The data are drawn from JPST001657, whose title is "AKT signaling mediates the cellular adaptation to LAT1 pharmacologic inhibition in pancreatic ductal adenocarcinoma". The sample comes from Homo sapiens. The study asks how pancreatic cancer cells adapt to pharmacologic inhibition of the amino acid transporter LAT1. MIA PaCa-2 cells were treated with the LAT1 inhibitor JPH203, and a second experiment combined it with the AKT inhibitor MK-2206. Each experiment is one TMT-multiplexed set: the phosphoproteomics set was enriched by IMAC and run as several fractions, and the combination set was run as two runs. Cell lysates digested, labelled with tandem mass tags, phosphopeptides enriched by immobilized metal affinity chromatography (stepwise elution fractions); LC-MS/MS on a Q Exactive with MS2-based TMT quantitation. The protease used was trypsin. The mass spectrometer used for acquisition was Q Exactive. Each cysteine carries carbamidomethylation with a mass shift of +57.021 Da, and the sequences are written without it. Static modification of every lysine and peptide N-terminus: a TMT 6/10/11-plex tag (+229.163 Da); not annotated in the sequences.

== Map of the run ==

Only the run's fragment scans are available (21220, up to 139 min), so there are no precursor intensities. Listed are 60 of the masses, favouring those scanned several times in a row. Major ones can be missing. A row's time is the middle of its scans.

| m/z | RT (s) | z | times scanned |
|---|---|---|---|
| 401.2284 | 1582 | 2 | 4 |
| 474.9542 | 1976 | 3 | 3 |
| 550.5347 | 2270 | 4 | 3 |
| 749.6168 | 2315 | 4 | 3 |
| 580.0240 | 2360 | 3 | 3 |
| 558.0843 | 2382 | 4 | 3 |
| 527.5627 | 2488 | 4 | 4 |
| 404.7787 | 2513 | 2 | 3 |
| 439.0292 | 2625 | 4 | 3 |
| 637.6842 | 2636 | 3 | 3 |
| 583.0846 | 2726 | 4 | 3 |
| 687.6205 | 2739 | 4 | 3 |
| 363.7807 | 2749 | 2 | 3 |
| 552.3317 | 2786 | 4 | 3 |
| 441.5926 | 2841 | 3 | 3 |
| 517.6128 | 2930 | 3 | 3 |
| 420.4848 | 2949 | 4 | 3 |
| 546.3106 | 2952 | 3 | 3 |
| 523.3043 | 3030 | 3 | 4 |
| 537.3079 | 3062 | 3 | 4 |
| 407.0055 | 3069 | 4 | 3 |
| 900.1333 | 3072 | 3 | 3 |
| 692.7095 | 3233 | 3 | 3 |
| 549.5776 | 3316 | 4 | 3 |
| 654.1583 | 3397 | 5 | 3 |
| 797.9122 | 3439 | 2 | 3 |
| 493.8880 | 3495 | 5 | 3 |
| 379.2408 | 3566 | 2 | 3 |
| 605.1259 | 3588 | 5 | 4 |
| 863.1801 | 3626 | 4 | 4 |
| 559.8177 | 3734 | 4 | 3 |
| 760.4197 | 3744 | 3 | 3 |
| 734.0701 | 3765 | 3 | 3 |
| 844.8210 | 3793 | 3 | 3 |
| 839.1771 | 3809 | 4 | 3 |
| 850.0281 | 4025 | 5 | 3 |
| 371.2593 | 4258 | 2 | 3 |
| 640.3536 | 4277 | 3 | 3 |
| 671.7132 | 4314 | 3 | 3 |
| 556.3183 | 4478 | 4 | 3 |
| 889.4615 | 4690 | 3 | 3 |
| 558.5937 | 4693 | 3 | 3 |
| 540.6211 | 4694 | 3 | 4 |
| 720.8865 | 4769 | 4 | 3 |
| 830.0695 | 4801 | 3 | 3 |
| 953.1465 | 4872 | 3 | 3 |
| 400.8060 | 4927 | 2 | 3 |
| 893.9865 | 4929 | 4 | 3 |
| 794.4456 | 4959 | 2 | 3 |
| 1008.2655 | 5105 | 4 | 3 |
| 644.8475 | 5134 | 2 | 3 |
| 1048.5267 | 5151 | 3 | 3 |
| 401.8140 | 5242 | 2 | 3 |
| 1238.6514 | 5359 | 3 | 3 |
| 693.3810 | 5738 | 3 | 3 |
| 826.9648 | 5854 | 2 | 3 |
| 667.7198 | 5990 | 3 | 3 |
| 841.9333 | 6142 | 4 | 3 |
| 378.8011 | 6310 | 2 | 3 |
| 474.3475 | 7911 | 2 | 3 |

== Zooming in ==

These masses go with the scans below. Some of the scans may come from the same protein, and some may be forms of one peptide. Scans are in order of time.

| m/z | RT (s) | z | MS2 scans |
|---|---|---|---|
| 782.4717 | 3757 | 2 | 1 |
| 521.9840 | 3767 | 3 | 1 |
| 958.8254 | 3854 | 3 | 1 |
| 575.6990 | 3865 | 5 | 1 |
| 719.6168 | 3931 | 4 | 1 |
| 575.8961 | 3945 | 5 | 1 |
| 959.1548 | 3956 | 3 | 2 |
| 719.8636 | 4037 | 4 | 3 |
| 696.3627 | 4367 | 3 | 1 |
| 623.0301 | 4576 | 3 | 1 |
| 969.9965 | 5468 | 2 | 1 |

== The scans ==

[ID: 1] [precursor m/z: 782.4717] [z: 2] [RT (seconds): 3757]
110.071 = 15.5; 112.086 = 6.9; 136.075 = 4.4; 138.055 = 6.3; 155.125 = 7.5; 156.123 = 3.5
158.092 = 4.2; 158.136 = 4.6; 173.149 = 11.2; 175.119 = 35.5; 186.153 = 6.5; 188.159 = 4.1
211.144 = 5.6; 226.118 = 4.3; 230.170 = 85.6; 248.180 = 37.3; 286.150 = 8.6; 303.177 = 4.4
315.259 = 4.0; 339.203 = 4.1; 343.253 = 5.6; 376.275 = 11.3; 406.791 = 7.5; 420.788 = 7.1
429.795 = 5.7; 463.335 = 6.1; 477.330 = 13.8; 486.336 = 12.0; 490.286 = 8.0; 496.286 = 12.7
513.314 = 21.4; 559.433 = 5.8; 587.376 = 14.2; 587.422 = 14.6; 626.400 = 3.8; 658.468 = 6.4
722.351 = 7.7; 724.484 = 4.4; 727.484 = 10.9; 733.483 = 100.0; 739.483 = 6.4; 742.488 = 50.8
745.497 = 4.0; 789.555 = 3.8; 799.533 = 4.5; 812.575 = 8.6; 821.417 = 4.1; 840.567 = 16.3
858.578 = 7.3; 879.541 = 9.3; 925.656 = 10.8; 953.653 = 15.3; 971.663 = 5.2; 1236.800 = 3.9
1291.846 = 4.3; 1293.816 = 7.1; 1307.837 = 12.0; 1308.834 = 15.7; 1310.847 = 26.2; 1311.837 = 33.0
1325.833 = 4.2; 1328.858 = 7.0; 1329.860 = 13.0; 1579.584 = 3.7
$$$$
Interpretation: KAS(+79.97)LLPLQR
ID confidence: secure, 99%
Protein: Ankyrin repeat domain-containing protein 33B (ANKRD33B, A6NCL7)
Fragment assignments: 175.119 -> y1, 303.177 -> y2, 513.314 -> y4, 626.400 -> y5, 739.483 -> y6, 587.422 -> b1, 658.468 -> b2, 158.092 -> y1-NH3, 286.150 -> y2-NH3, 496.286 -> y4-NH3, 879.541 -> y8-H3PO4, 727.484 -> b3-H3PO4, 840.567 -> b4-H3PO4, 420.788 -> b4-H3PO4++, 953.653 -> b5-H3PO4, 477.330 -> b5-H3PO4++, 1291.846 -> b8-H3PO4, 559.433 -> a1, 733.483 -> parent-H3PO4++, 339.203 -> internal PLQ, 112.086 -> R-NH3 immonium, 230.170 -> cleaved tag

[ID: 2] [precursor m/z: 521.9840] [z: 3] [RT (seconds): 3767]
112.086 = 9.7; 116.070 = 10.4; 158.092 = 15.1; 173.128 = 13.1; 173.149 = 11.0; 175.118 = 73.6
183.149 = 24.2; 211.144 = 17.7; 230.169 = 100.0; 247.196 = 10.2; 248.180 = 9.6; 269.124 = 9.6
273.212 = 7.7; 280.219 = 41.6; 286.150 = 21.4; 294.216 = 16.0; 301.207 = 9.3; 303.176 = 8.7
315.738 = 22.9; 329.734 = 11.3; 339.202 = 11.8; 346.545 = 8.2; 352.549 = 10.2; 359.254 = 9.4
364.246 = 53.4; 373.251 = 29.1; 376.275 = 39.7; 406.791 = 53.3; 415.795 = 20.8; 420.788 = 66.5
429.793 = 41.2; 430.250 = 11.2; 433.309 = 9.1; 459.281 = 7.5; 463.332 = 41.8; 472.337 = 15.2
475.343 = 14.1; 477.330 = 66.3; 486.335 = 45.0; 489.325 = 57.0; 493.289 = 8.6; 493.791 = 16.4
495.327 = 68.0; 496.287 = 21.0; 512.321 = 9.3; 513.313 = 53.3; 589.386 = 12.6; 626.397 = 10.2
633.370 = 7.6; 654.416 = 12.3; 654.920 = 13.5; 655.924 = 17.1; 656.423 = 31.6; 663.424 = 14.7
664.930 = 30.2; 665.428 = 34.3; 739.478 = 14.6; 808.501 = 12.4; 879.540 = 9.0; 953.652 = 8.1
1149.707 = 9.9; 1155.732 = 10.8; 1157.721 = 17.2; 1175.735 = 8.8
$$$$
Same neutral mass as scan 1, at another charge and at about the same time. Recurring here: scan 1's y1, y2, y4, y5 and y6.
Interpretation: KAS(+79.97)LLPLQR
ID confidence: secure, 99%
Protein: Ankyrin repeat domain-containing protein 33B (ANKRD33B, A6NCL7)
Fragment assignments: 175.118 -> y1, 303.176 -> y2, 513.313 -> y4, 626.397 -> y5, 739.478 -> y6, 294.216 -> b1++, 329.734 -> b2++, 158.092 -> y1-NH3, 286.150 -> y2-NH3, 496.287 -> y4-NH3, 808.501 -> y7-H3PO4, 879.540 -> y8-H3PO4, 364.246 -> b3-H3PO4++, 420.788 -> b4-H3PO4++, 953.652 -> b5-H3PO4, 477.330 -> b5-H3PO4++, 489.325 -> parent-H3PO4+++, 339.202 -> internal PLQ, 112.086 -> R-NH3 immonium, 230.169 -> cleaved tag

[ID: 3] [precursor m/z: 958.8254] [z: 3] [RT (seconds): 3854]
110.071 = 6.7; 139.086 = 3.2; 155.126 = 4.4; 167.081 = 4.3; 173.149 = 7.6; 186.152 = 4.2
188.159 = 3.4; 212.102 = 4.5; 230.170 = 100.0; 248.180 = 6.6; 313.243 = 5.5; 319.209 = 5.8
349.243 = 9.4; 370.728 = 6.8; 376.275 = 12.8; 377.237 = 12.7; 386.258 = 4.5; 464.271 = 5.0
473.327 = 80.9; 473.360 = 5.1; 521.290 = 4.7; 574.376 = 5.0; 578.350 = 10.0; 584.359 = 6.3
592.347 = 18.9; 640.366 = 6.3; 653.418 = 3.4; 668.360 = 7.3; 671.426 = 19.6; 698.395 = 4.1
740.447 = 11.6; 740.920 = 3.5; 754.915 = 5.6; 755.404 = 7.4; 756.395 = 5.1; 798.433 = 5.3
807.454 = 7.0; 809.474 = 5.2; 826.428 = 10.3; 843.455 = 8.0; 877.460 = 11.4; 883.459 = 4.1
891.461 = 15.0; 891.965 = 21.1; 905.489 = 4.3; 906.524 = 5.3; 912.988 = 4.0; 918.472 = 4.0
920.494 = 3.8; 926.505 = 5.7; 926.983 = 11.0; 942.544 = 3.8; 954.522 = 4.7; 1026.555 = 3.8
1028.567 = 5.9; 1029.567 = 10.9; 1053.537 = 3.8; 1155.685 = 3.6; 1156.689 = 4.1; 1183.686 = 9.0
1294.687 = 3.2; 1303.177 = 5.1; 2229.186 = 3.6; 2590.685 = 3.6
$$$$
Interpretation: FSGFSAKPNNSGEAPSS(+79.97)PTPK
ID confidence: secure, 98%
Protein: DNA ligase 3 (LIG3, P49916)
Fragment assignments: 376.275 -> y1, 473.327 -> y2, 574.376 -> y3, 671.426 -> y4, 377.237 -> b1, 464.271 -> b2, 521.290 -> b3, 668.360 -> b4, 826.428 -> b6, 1183.686 -> b7, 592.347 -> b7++, 754.915 -> b10++, 798.433 -> b11++, 891.461 -> b13++, 926.983 -> b14++, 653.418 -> y4-H2O, 740.447 -> y5-H3PO4, 370.728 -> y5-H3PO4++, 918.472 -> b14-NH3++, 1053.537 -> b17-H3PO4++, 349.243 -> a1, 640.366 -> a4, 1155.685 -> a7, 212.102 -> internal PN, 230.170 -> cleaved tag, 891.965 -> b13++ M+1, 1156.689 -> a7 M+1

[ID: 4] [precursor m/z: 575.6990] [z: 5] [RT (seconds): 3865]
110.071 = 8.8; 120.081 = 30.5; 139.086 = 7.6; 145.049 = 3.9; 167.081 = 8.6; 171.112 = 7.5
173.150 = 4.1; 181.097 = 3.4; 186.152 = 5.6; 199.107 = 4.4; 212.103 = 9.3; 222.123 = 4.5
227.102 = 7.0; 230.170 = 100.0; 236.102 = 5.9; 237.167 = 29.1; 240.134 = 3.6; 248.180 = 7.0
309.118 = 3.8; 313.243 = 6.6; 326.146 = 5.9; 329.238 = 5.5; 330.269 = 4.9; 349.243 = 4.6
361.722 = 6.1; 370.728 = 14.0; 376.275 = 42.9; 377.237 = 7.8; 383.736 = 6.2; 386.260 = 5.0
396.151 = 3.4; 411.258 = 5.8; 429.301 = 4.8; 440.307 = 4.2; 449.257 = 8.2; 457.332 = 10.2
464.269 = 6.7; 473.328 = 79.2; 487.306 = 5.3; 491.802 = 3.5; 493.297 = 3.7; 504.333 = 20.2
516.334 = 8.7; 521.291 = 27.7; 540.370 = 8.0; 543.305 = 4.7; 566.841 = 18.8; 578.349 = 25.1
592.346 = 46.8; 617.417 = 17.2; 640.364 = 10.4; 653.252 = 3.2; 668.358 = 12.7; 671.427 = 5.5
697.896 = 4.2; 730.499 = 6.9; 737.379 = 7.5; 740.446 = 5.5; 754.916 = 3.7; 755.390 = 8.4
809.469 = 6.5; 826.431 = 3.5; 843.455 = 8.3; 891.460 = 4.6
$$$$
The same neutral mass as scan 3, in a different charge state and at about the same time. The peaks in common include that scan's b4, b6, b7++, b10++, b13++, y1, y2 and y4.
Interpretation: FSGFSAKPNNSGEAPSS(+79.97)PTPK
ID confidence: secure, 98%
Protein: DNA ligase 3 (LIG3, P49916)
Fragment assignments: 376.275 -> y1, 473.328 -> y2, 237.167 -> y2++, 671.427 -> y4, 377.237 -> b1, 464.269 -> b2, 521.291 -> b3, 668.358 -> b4, 755.390 -> b5, 826.431 -> b6, 592.346 -> b7++, 697.896 -> b9++, 754.916 -> b10++, 891.460 -> b13++, 740.446 -> y5-H3PO4, 370.728 -> y5-H3PO4++, 737.379 -> b5-H2O, 349.243 -> a1, 493.297 -> a3, 640.364 -> a4, 171.112 -> internal PT-CO, 181.097 -> internal PT-H2O, 199.107 -> internal PT, 212.103 -> internal PN, 326.146 -> internal PNN, 429.301 -> internal AK, 516.334 -> internal SAK, 120.081 -> F immonium, 230.170 -> cleaved tag

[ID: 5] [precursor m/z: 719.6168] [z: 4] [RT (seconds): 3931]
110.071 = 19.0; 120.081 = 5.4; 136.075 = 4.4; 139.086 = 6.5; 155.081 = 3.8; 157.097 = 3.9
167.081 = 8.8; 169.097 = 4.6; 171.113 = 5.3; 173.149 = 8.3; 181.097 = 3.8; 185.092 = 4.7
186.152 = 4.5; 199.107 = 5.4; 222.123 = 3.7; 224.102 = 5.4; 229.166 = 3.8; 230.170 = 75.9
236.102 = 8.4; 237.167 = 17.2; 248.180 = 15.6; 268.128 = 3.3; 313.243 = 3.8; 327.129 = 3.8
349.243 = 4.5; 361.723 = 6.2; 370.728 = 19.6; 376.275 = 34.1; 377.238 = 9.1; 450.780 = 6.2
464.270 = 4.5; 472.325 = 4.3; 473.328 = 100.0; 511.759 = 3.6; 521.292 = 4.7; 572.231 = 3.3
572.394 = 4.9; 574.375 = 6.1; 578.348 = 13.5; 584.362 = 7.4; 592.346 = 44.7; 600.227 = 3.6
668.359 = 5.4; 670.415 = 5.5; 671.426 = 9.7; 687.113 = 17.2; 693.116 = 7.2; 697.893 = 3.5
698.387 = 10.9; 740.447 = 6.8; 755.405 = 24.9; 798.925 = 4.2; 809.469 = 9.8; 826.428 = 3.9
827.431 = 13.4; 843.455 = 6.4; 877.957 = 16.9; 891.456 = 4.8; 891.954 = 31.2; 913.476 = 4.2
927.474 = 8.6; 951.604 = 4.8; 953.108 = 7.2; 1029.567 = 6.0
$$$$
Interpretation: FSGFSAKPN(+0.98)NSGEAPS(+79.97)SPTPK
ID confidence: uncertain, 45%
Other candidates: FSGFSAKPNN(+0.98)SGEAPS(+79.97)SPTPK - uncertain, 40%
Protein: DNA ligase 3 (LIG3, P49916)
Fragment assignments, taking the likeliest candidate: 376.275 -> y1, 473.328 -> y2, 237.167 -> y2++, 574.375 -> y3, 671.426 -> y4, 511.759 -> y7++, 377.238 -> b1, 464.270 -> b2, 521.292 -> b3, 668.359 -> b4, 826.428 -> b6, 592.346 -> b7++, 698.387 -> b9++, 798.925 -> b11++, 827.431 -> b12++, 891.954 -> b13++, 927.474 -> b14++, 740.447 -> y5-H2O, 370.728 -> y5-H2O++, 349.243 -> a1, 157.097 -> internal SP-CO, 167.081 -> internal SP-H2O, 169.097 -> internal AP, 171.113 -> internal PT-CO, 181.097 -> internal PT-H2O, 185.092 -> internal SP, 199.107 -> internal PT, 327.129 -> internal PN(+0.98)N, 600.227 -> internal PN(+0.98)NSGE, 120.081 -> F immonium, 230.170 -> cleaved tag

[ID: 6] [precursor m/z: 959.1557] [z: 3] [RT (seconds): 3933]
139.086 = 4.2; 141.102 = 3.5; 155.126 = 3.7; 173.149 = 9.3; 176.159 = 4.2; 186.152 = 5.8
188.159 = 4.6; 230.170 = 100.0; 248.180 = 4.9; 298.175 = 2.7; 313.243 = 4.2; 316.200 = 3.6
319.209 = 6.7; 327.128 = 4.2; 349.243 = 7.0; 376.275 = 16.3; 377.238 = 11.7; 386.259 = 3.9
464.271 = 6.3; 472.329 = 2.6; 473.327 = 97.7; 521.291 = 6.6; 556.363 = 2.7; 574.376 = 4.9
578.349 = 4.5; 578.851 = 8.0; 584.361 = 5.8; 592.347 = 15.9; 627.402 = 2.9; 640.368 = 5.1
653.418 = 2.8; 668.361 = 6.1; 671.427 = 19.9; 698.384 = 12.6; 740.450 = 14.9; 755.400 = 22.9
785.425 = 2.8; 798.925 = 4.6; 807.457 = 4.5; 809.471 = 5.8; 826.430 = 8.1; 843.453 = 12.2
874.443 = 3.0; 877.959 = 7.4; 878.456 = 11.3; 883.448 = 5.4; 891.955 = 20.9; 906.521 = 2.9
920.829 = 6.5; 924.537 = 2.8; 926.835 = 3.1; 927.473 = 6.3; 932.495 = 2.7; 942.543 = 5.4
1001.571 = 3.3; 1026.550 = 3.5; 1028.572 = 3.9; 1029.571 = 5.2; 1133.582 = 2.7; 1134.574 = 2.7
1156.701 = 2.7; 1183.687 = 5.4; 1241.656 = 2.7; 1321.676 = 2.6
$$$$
Interpretation: FSGFSAKPN(+0.98)NS(+79.97)GEAPSSPTPK
ID confidence: uncertain, 45%
Other candidates: FSGFSAKPNNSGEAPSS(+79.97)PTPK selected as M+1 - outside chance, 30%; FSGFSAKPNNS(+79.97)GEAPSSPTPK selected as M+1 - outside chance, 10%
Protein: DNA ligase 3 (LIG3, P49916)
Fragment assignments, taking the likeliest candidate: 376.275 -> y1, 473.327 -> y2, 574.376 -> y3, 671.427 -> y4, 942.543 -> y7, 377.238 -> b1, 464.271 -> b2, 521.291 -> b3, 668.361 -> b4, 755.400 -> b5, 826.430 -> b6, 1183.687 -> b7, 592.347 -> b7++, 698.384 -> b9++, 556.363 -> y3-H2O, 653.418 -> y4-H2O, 740.450 -> y5-H2O, 924.537 -> y7-H2O, 349.243 -> a1, 640.368 -> a4, 327.128 -> internal PN(+0.98)N, 230.170 -> cleaved tag

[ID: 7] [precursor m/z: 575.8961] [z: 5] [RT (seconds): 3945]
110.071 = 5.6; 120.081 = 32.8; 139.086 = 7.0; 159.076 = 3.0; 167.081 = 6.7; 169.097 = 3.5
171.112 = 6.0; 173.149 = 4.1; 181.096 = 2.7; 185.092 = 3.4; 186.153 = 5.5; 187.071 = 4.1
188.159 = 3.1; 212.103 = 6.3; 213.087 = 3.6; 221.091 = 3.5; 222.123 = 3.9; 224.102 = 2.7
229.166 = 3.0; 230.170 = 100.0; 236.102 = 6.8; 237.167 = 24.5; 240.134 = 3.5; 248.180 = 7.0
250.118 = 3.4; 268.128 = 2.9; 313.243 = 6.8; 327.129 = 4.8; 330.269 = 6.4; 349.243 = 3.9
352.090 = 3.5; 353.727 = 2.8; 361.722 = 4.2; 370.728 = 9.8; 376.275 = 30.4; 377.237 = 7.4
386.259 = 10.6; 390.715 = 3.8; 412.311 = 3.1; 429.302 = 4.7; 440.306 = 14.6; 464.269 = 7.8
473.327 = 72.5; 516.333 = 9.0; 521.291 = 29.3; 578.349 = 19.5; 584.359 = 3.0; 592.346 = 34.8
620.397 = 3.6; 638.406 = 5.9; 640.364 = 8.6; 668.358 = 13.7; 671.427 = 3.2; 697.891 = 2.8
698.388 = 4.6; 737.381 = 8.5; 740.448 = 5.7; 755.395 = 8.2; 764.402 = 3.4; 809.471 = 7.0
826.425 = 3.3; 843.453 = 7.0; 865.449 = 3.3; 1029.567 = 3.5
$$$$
Interpretation: FSGFSAKPNNSGEAPSS(+79.97)PTPK selected as M+1
ID confidence: probable, 95%
Protein: DNA ligase 3 (LIG3, P49916)
Fragment assignments: 376.275 -> y1, 473.327 -> y2, 237.167 -> y2++, 671.427 -> y4, 377.237 -> b1, 464.269 -> b2, 521.291 -> b3, 668.358 -> b4, 755.395 -> b5, 826.425 -> b6, 592.346 -> b7++, 697.891 -> b9++, 740.448 -> y5-H3PO4, 370.728 -> y5-H3PO4++, 737.381 -> b5-H2O, 349.243 -> a1, 640.364 -> a4, 159.076 -> internal SA, 167.081 -> internal PS-H2O, 169.097 -> internal AP, 185.092 -> internal PS, 187.071 -> internal GE, 212.103 -> internal PN, 352.090 -> internal PSS(+79.97), 429.302 -> internal AK, 516.333 -> internal SAK, 120.081 -> F immonium, 230.170 -> cleaved tag, 698.388 -> b9++ M+1

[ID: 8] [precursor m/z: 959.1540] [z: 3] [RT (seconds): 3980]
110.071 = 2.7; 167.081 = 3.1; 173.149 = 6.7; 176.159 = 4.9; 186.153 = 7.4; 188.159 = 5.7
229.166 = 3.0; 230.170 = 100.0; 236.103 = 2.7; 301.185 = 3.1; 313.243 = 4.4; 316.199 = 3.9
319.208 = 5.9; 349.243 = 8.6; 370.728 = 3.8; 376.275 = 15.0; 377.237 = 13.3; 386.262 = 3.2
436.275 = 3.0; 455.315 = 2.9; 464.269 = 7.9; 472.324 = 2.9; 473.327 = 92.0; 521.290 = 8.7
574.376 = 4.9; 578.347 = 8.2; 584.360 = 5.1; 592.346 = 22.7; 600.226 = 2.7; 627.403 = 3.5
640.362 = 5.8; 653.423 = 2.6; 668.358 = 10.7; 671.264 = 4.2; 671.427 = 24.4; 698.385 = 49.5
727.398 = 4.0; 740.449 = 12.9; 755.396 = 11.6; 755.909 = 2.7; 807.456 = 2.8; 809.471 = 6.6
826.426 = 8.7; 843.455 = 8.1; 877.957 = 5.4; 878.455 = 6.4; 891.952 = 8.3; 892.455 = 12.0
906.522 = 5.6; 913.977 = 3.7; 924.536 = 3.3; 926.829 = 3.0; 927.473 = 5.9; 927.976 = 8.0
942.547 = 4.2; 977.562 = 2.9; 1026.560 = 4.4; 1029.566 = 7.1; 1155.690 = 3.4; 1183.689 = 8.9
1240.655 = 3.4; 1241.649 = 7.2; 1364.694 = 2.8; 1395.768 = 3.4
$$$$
Against scan 4, this peptide measures about 0.98 Da heavier. Shared peaks include that scan's b3, b4, b5, b6, b7++, y1, y2 and y4. Shifted by that mass, divided by the ion's charge: scan 4's b9++ to 698.385.
Interpretation: FSGFSAKPN(+0.98)NS(+79.97)GEAPSSPTPK
ID confidence: favoured, 80%
Other candidates: FSGFSAKPNNSGEAPSS(+79.97)PTPK selected as M+1 - outside chance, 5%
Protein: DNA ligase 3 (LIG3, P49916)
Fragment assignments, taking the likeliest candidate: 376.275 -> y1, 473.327 -> y2, 574.376 -> y3, 671.427 -> y4, 942.547 -> y7, 377.237 -> b1, 464.269 -> b2, 521.290 -> b3, 668.358 -> b4, 755.396 -> b5, 826.426 -> b6, 1183.689 -> b7, 592.346 -> b7++, 1395.768 -> b9, 698.385 -> b9++, 455.315 -> y2-H2O, 653.423 -> y4-H2O, 740.449 -> y5-H2O, 370.728 -> y5-H2O++, 924.536 -> y7-H2O, 349.243 -> a1, 436.275 -> a2, 640.362 -> a4, 727.398 -> a5, 1155.690 -> a7, 230.170 -> cleaved tag

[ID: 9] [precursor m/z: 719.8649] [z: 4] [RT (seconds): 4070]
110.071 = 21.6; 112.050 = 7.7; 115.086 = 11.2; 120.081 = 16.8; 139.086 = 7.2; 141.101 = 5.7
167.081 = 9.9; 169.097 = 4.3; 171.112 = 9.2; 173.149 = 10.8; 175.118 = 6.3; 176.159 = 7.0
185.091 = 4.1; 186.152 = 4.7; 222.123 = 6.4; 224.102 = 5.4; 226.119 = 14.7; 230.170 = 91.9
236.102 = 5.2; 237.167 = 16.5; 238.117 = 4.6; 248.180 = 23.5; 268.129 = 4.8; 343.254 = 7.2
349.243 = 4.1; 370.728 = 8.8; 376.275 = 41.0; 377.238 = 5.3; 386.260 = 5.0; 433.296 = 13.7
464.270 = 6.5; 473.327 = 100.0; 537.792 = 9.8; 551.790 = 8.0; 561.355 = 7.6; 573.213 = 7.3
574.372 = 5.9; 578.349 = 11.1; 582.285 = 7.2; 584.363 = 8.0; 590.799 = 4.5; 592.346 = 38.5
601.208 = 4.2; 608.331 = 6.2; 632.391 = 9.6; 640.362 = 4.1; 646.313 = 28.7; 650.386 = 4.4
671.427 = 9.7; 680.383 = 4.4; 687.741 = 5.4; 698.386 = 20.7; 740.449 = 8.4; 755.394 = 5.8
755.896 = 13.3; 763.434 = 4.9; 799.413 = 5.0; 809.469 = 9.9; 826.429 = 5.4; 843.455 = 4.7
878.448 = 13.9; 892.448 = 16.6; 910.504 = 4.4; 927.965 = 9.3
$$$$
Interpretation: FSGFSAKPNNSGEAPSS(+79.97)PTPK selected as M+2
ID confidence: uncertain, 55%
Other candidates: FSGFSAKPN(+0.98)NS(+79.97)GEAPSSPTPK selected as M+1 - outside chance, 30%
Protein: DNA ligase 3 (LIG3, P49916)
Fragment assignments, taking the likeliest candidate: 376.275 -> y1, 473.327 -> y2, 237.167 -> y2++, 574.372 -> y3, 671.427 -> y4, 377.238 -> b1, 464.270 -> b2, 755.394 -> b5, 826.429 -> b6, 592.346 -> b7++, 740.449 -> y5-H3PO4, 370.728 -> y5-H3PO4++, 349.243 -> a1, 120.081 -> F immonium, 230.170 -> cleaved tag

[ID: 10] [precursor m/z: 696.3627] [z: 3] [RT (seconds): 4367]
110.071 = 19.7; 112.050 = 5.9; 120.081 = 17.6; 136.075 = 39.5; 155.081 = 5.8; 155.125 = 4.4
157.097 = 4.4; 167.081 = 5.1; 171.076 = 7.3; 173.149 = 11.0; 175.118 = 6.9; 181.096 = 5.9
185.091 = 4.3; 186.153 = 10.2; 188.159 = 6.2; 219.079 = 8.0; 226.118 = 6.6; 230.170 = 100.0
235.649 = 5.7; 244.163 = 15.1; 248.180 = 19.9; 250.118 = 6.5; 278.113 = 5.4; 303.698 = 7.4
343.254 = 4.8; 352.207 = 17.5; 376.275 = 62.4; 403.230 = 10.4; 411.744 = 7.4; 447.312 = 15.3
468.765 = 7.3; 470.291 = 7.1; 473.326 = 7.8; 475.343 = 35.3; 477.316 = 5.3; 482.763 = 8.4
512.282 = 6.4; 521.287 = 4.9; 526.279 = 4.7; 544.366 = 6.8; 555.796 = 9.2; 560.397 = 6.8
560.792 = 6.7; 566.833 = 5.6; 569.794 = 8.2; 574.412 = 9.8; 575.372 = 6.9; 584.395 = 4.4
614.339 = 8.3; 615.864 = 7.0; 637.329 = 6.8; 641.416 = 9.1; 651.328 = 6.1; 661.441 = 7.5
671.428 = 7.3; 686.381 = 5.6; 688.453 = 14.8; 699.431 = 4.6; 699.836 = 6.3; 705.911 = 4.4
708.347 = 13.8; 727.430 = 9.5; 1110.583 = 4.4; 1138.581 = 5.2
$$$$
Interpretation: TRFS(+79.97)FNSSYNVVK
ID confidence: secure, 99%
Protein: Swi5-dependent recombination DNA repair protein 1 homolog (SFR1, Q86XK3)
Fragment assignments: 376.275 -> y1, 475.343 -> y2, 574.412 -> y3, 688.453 -> y4, 244.163 -> b2++, 671.428 -> y4-NH3, 470.291 -> b2-NH3, 235.649 -> b2-NH3++, 352.207 -> b4-H3PO4++, 482.763 -> b6-H3PO4++, 526.279 -> b7-H3PO4++, 1138.581 -> b8-H3PO4, 569.794 -> b8-H3PO4++, 651.328 -> b9-H3PO4++, 708.347 -> b10-H3PO4++, 120.081 -> F immonium, 136.075 -> Y immonium, 230.170 -> cleaved tag

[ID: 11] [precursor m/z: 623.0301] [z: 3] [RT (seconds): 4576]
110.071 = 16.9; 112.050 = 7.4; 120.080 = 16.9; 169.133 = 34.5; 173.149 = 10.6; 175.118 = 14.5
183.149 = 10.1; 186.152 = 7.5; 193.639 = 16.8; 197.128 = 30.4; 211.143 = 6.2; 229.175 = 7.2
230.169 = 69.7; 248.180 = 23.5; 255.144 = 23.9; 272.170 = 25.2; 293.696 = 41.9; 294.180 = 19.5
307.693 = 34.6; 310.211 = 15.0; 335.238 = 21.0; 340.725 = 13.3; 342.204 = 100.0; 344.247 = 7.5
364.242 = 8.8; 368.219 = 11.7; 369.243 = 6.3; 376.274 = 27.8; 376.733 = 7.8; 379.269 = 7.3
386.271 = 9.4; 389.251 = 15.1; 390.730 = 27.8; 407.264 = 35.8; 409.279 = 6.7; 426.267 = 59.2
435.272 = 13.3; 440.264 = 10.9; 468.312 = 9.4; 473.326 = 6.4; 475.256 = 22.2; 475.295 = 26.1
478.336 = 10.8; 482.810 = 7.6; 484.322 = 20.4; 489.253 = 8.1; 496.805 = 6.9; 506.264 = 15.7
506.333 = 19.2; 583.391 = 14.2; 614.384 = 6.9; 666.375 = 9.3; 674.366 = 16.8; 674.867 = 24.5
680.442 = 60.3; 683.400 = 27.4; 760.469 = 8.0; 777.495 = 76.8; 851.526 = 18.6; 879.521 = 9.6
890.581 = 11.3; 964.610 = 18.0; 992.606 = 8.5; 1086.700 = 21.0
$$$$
Interpretation: RVES(+79.97)PVLPPVLVPR
ID confidence: secure, 99%
Protein: Mothers against decapentaplegic homolog 5 (SMAD5, Q99717) (or a close relative)
Fragment assignments: 175.118 -> y1, 272.170 -> y2, 484.322 -> y4, 583.391 -> y5, 680.442 -> y6, 340.725 -> y6++, 777.495 -> y7, 389.251 -> y7++, 890.581 -> y8, 1086.700 -> y10, 386.271 -> b1, 193.639 -> b1++, 614.384 -> b3, 307.693 -> b3++, 489.253 -> b6++, 255.144 -> y2-NH3, 760.469 -> y7-NH3, 468.312 -> b2-NH3, 683.400 -> b4-H3PO4, 342.204 -> b4-H3PO4++, 390.730 -> b5-H3PO4++, 879.521 -> b6-H3PO4, 440.264 -> b6-H3PO4++, 992.606 -> b7-H3PO4, 496.805 -> b7-H3PO4++, 169.133 -> internal PV-CO, 183.149 -> internal LP-CO, 197.128 -> internal PV, 211.143 -> internal LP, 294.180 -> internal PPV, 310.211 -> internal PVL, 407.264 -> internal PVLP, 409.279 -> internal PVLV, 506.333 -> internal PPVLV, 230.169 -> cleaved tag

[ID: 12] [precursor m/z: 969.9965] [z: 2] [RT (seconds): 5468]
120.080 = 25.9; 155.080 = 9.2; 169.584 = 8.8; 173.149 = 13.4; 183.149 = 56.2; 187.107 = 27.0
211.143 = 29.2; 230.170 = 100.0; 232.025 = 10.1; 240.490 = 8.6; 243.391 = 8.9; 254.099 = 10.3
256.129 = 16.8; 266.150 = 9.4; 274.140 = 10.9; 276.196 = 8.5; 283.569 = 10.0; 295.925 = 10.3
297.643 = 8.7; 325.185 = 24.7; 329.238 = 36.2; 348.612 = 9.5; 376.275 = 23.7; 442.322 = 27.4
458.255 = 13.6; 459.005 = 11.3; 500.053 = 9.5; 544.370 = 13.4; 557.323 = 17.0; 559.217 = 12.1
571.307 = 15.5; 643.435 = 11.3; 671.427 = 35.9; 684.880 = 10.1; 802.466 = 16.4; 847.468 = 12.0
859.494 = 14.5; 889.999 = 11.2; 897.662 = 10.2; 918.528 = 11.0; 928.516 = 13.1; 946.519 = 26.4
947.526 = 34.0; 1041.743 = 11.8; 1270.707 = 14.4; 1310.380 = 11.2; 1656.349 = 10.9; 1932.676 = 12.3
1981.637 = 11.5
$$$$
Interpretation: VLTQMGSPLNPISS(+79.97)VS
ID confidence: uncertain, 50%
Other candidates: VLTQMGSPLNPIS(+79.97)SVS - outside chance, 25%; VLTQMGSPLNPISSVS(+79.97) - outside chance, 25%
Protein: Mothers against decapentaplegic homolog 5 (SMAD5, Q99717)
Fragment assignments, taking the likeliest candidate: 329.238 -> b1, 442.322 -> b2, 671.427 -> b4, 802.466 -> b5, 859.494 -> b6, 946.519 -> b7, 1270.707 -> b10, 187.107 -> y2-H2O, 274.140 -> y3-H3PO4, 571.307 -> y6-H3PO4, 928.516 -> b7-H2O, 643.435 -> a4, 918.528 -> a7, 325.185 -> internal PLN, 230.170 -> cleaved tag

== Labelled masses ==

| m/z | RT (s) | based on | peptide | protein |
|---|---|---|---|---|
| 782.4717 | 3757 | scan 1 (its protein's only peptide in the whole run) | KAS(+79.97)LLPLQR | ANKRD33B (rests on one peptide) |
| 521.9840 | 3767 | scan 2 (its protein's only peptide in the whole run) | KAS(+79.97)LLPLQR | ANKRD33B (rests on one peptide) |
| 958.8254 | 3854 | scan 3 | FSGFSAKPNNSGEAPSS(+79.97)PTPK | LIG3 |
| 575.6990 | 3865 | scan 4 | FSGFSAKPNNSGEAPSS(+79.97)PTPK | LIG3 |
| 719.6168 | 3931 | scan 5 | FSGFSAKPN(+0.98)NSGEAPS(+79.97)SPTPK (uncertain) | LIG3 |
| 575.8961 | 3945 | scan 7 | FSGFSAKPNNSGEAPSS(+79.97)PTPK selected as M+1 | LIG3 |
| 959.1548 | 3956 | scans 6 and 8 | FSGFSAKPN(+0.98)NS(+79.97)GEAPSSPTPK (modification uncertain) | LIG3 |
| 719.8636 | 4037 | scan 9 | FSGFSAKPNNSGEAPSS(+79.97)PTPK selected as M+2 (modification uncertain) | LIG3 |
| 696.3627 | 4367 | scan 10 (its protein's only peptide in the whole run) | TRFS(+79.97)FNSSYNVVK | SFR1 (rests on one peptide) |
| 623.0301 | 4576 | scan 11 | RVES(+79.97)PVLPPVLVPR | SMAD5 (or a close relative) |
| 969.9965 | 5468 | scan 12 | VLTQMGSPLNPISS(+79.97)VS (site uncertain) | SMAD5 |

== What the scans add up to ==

- Scans 11 and 12: 2 peptides of Mothers against decapentaplegic homolog 5 (SMAD5, Q99717). These scans cover residues 130-143 and 450-465 of its 465 residues. 1 of the peptides could also come from a close relative.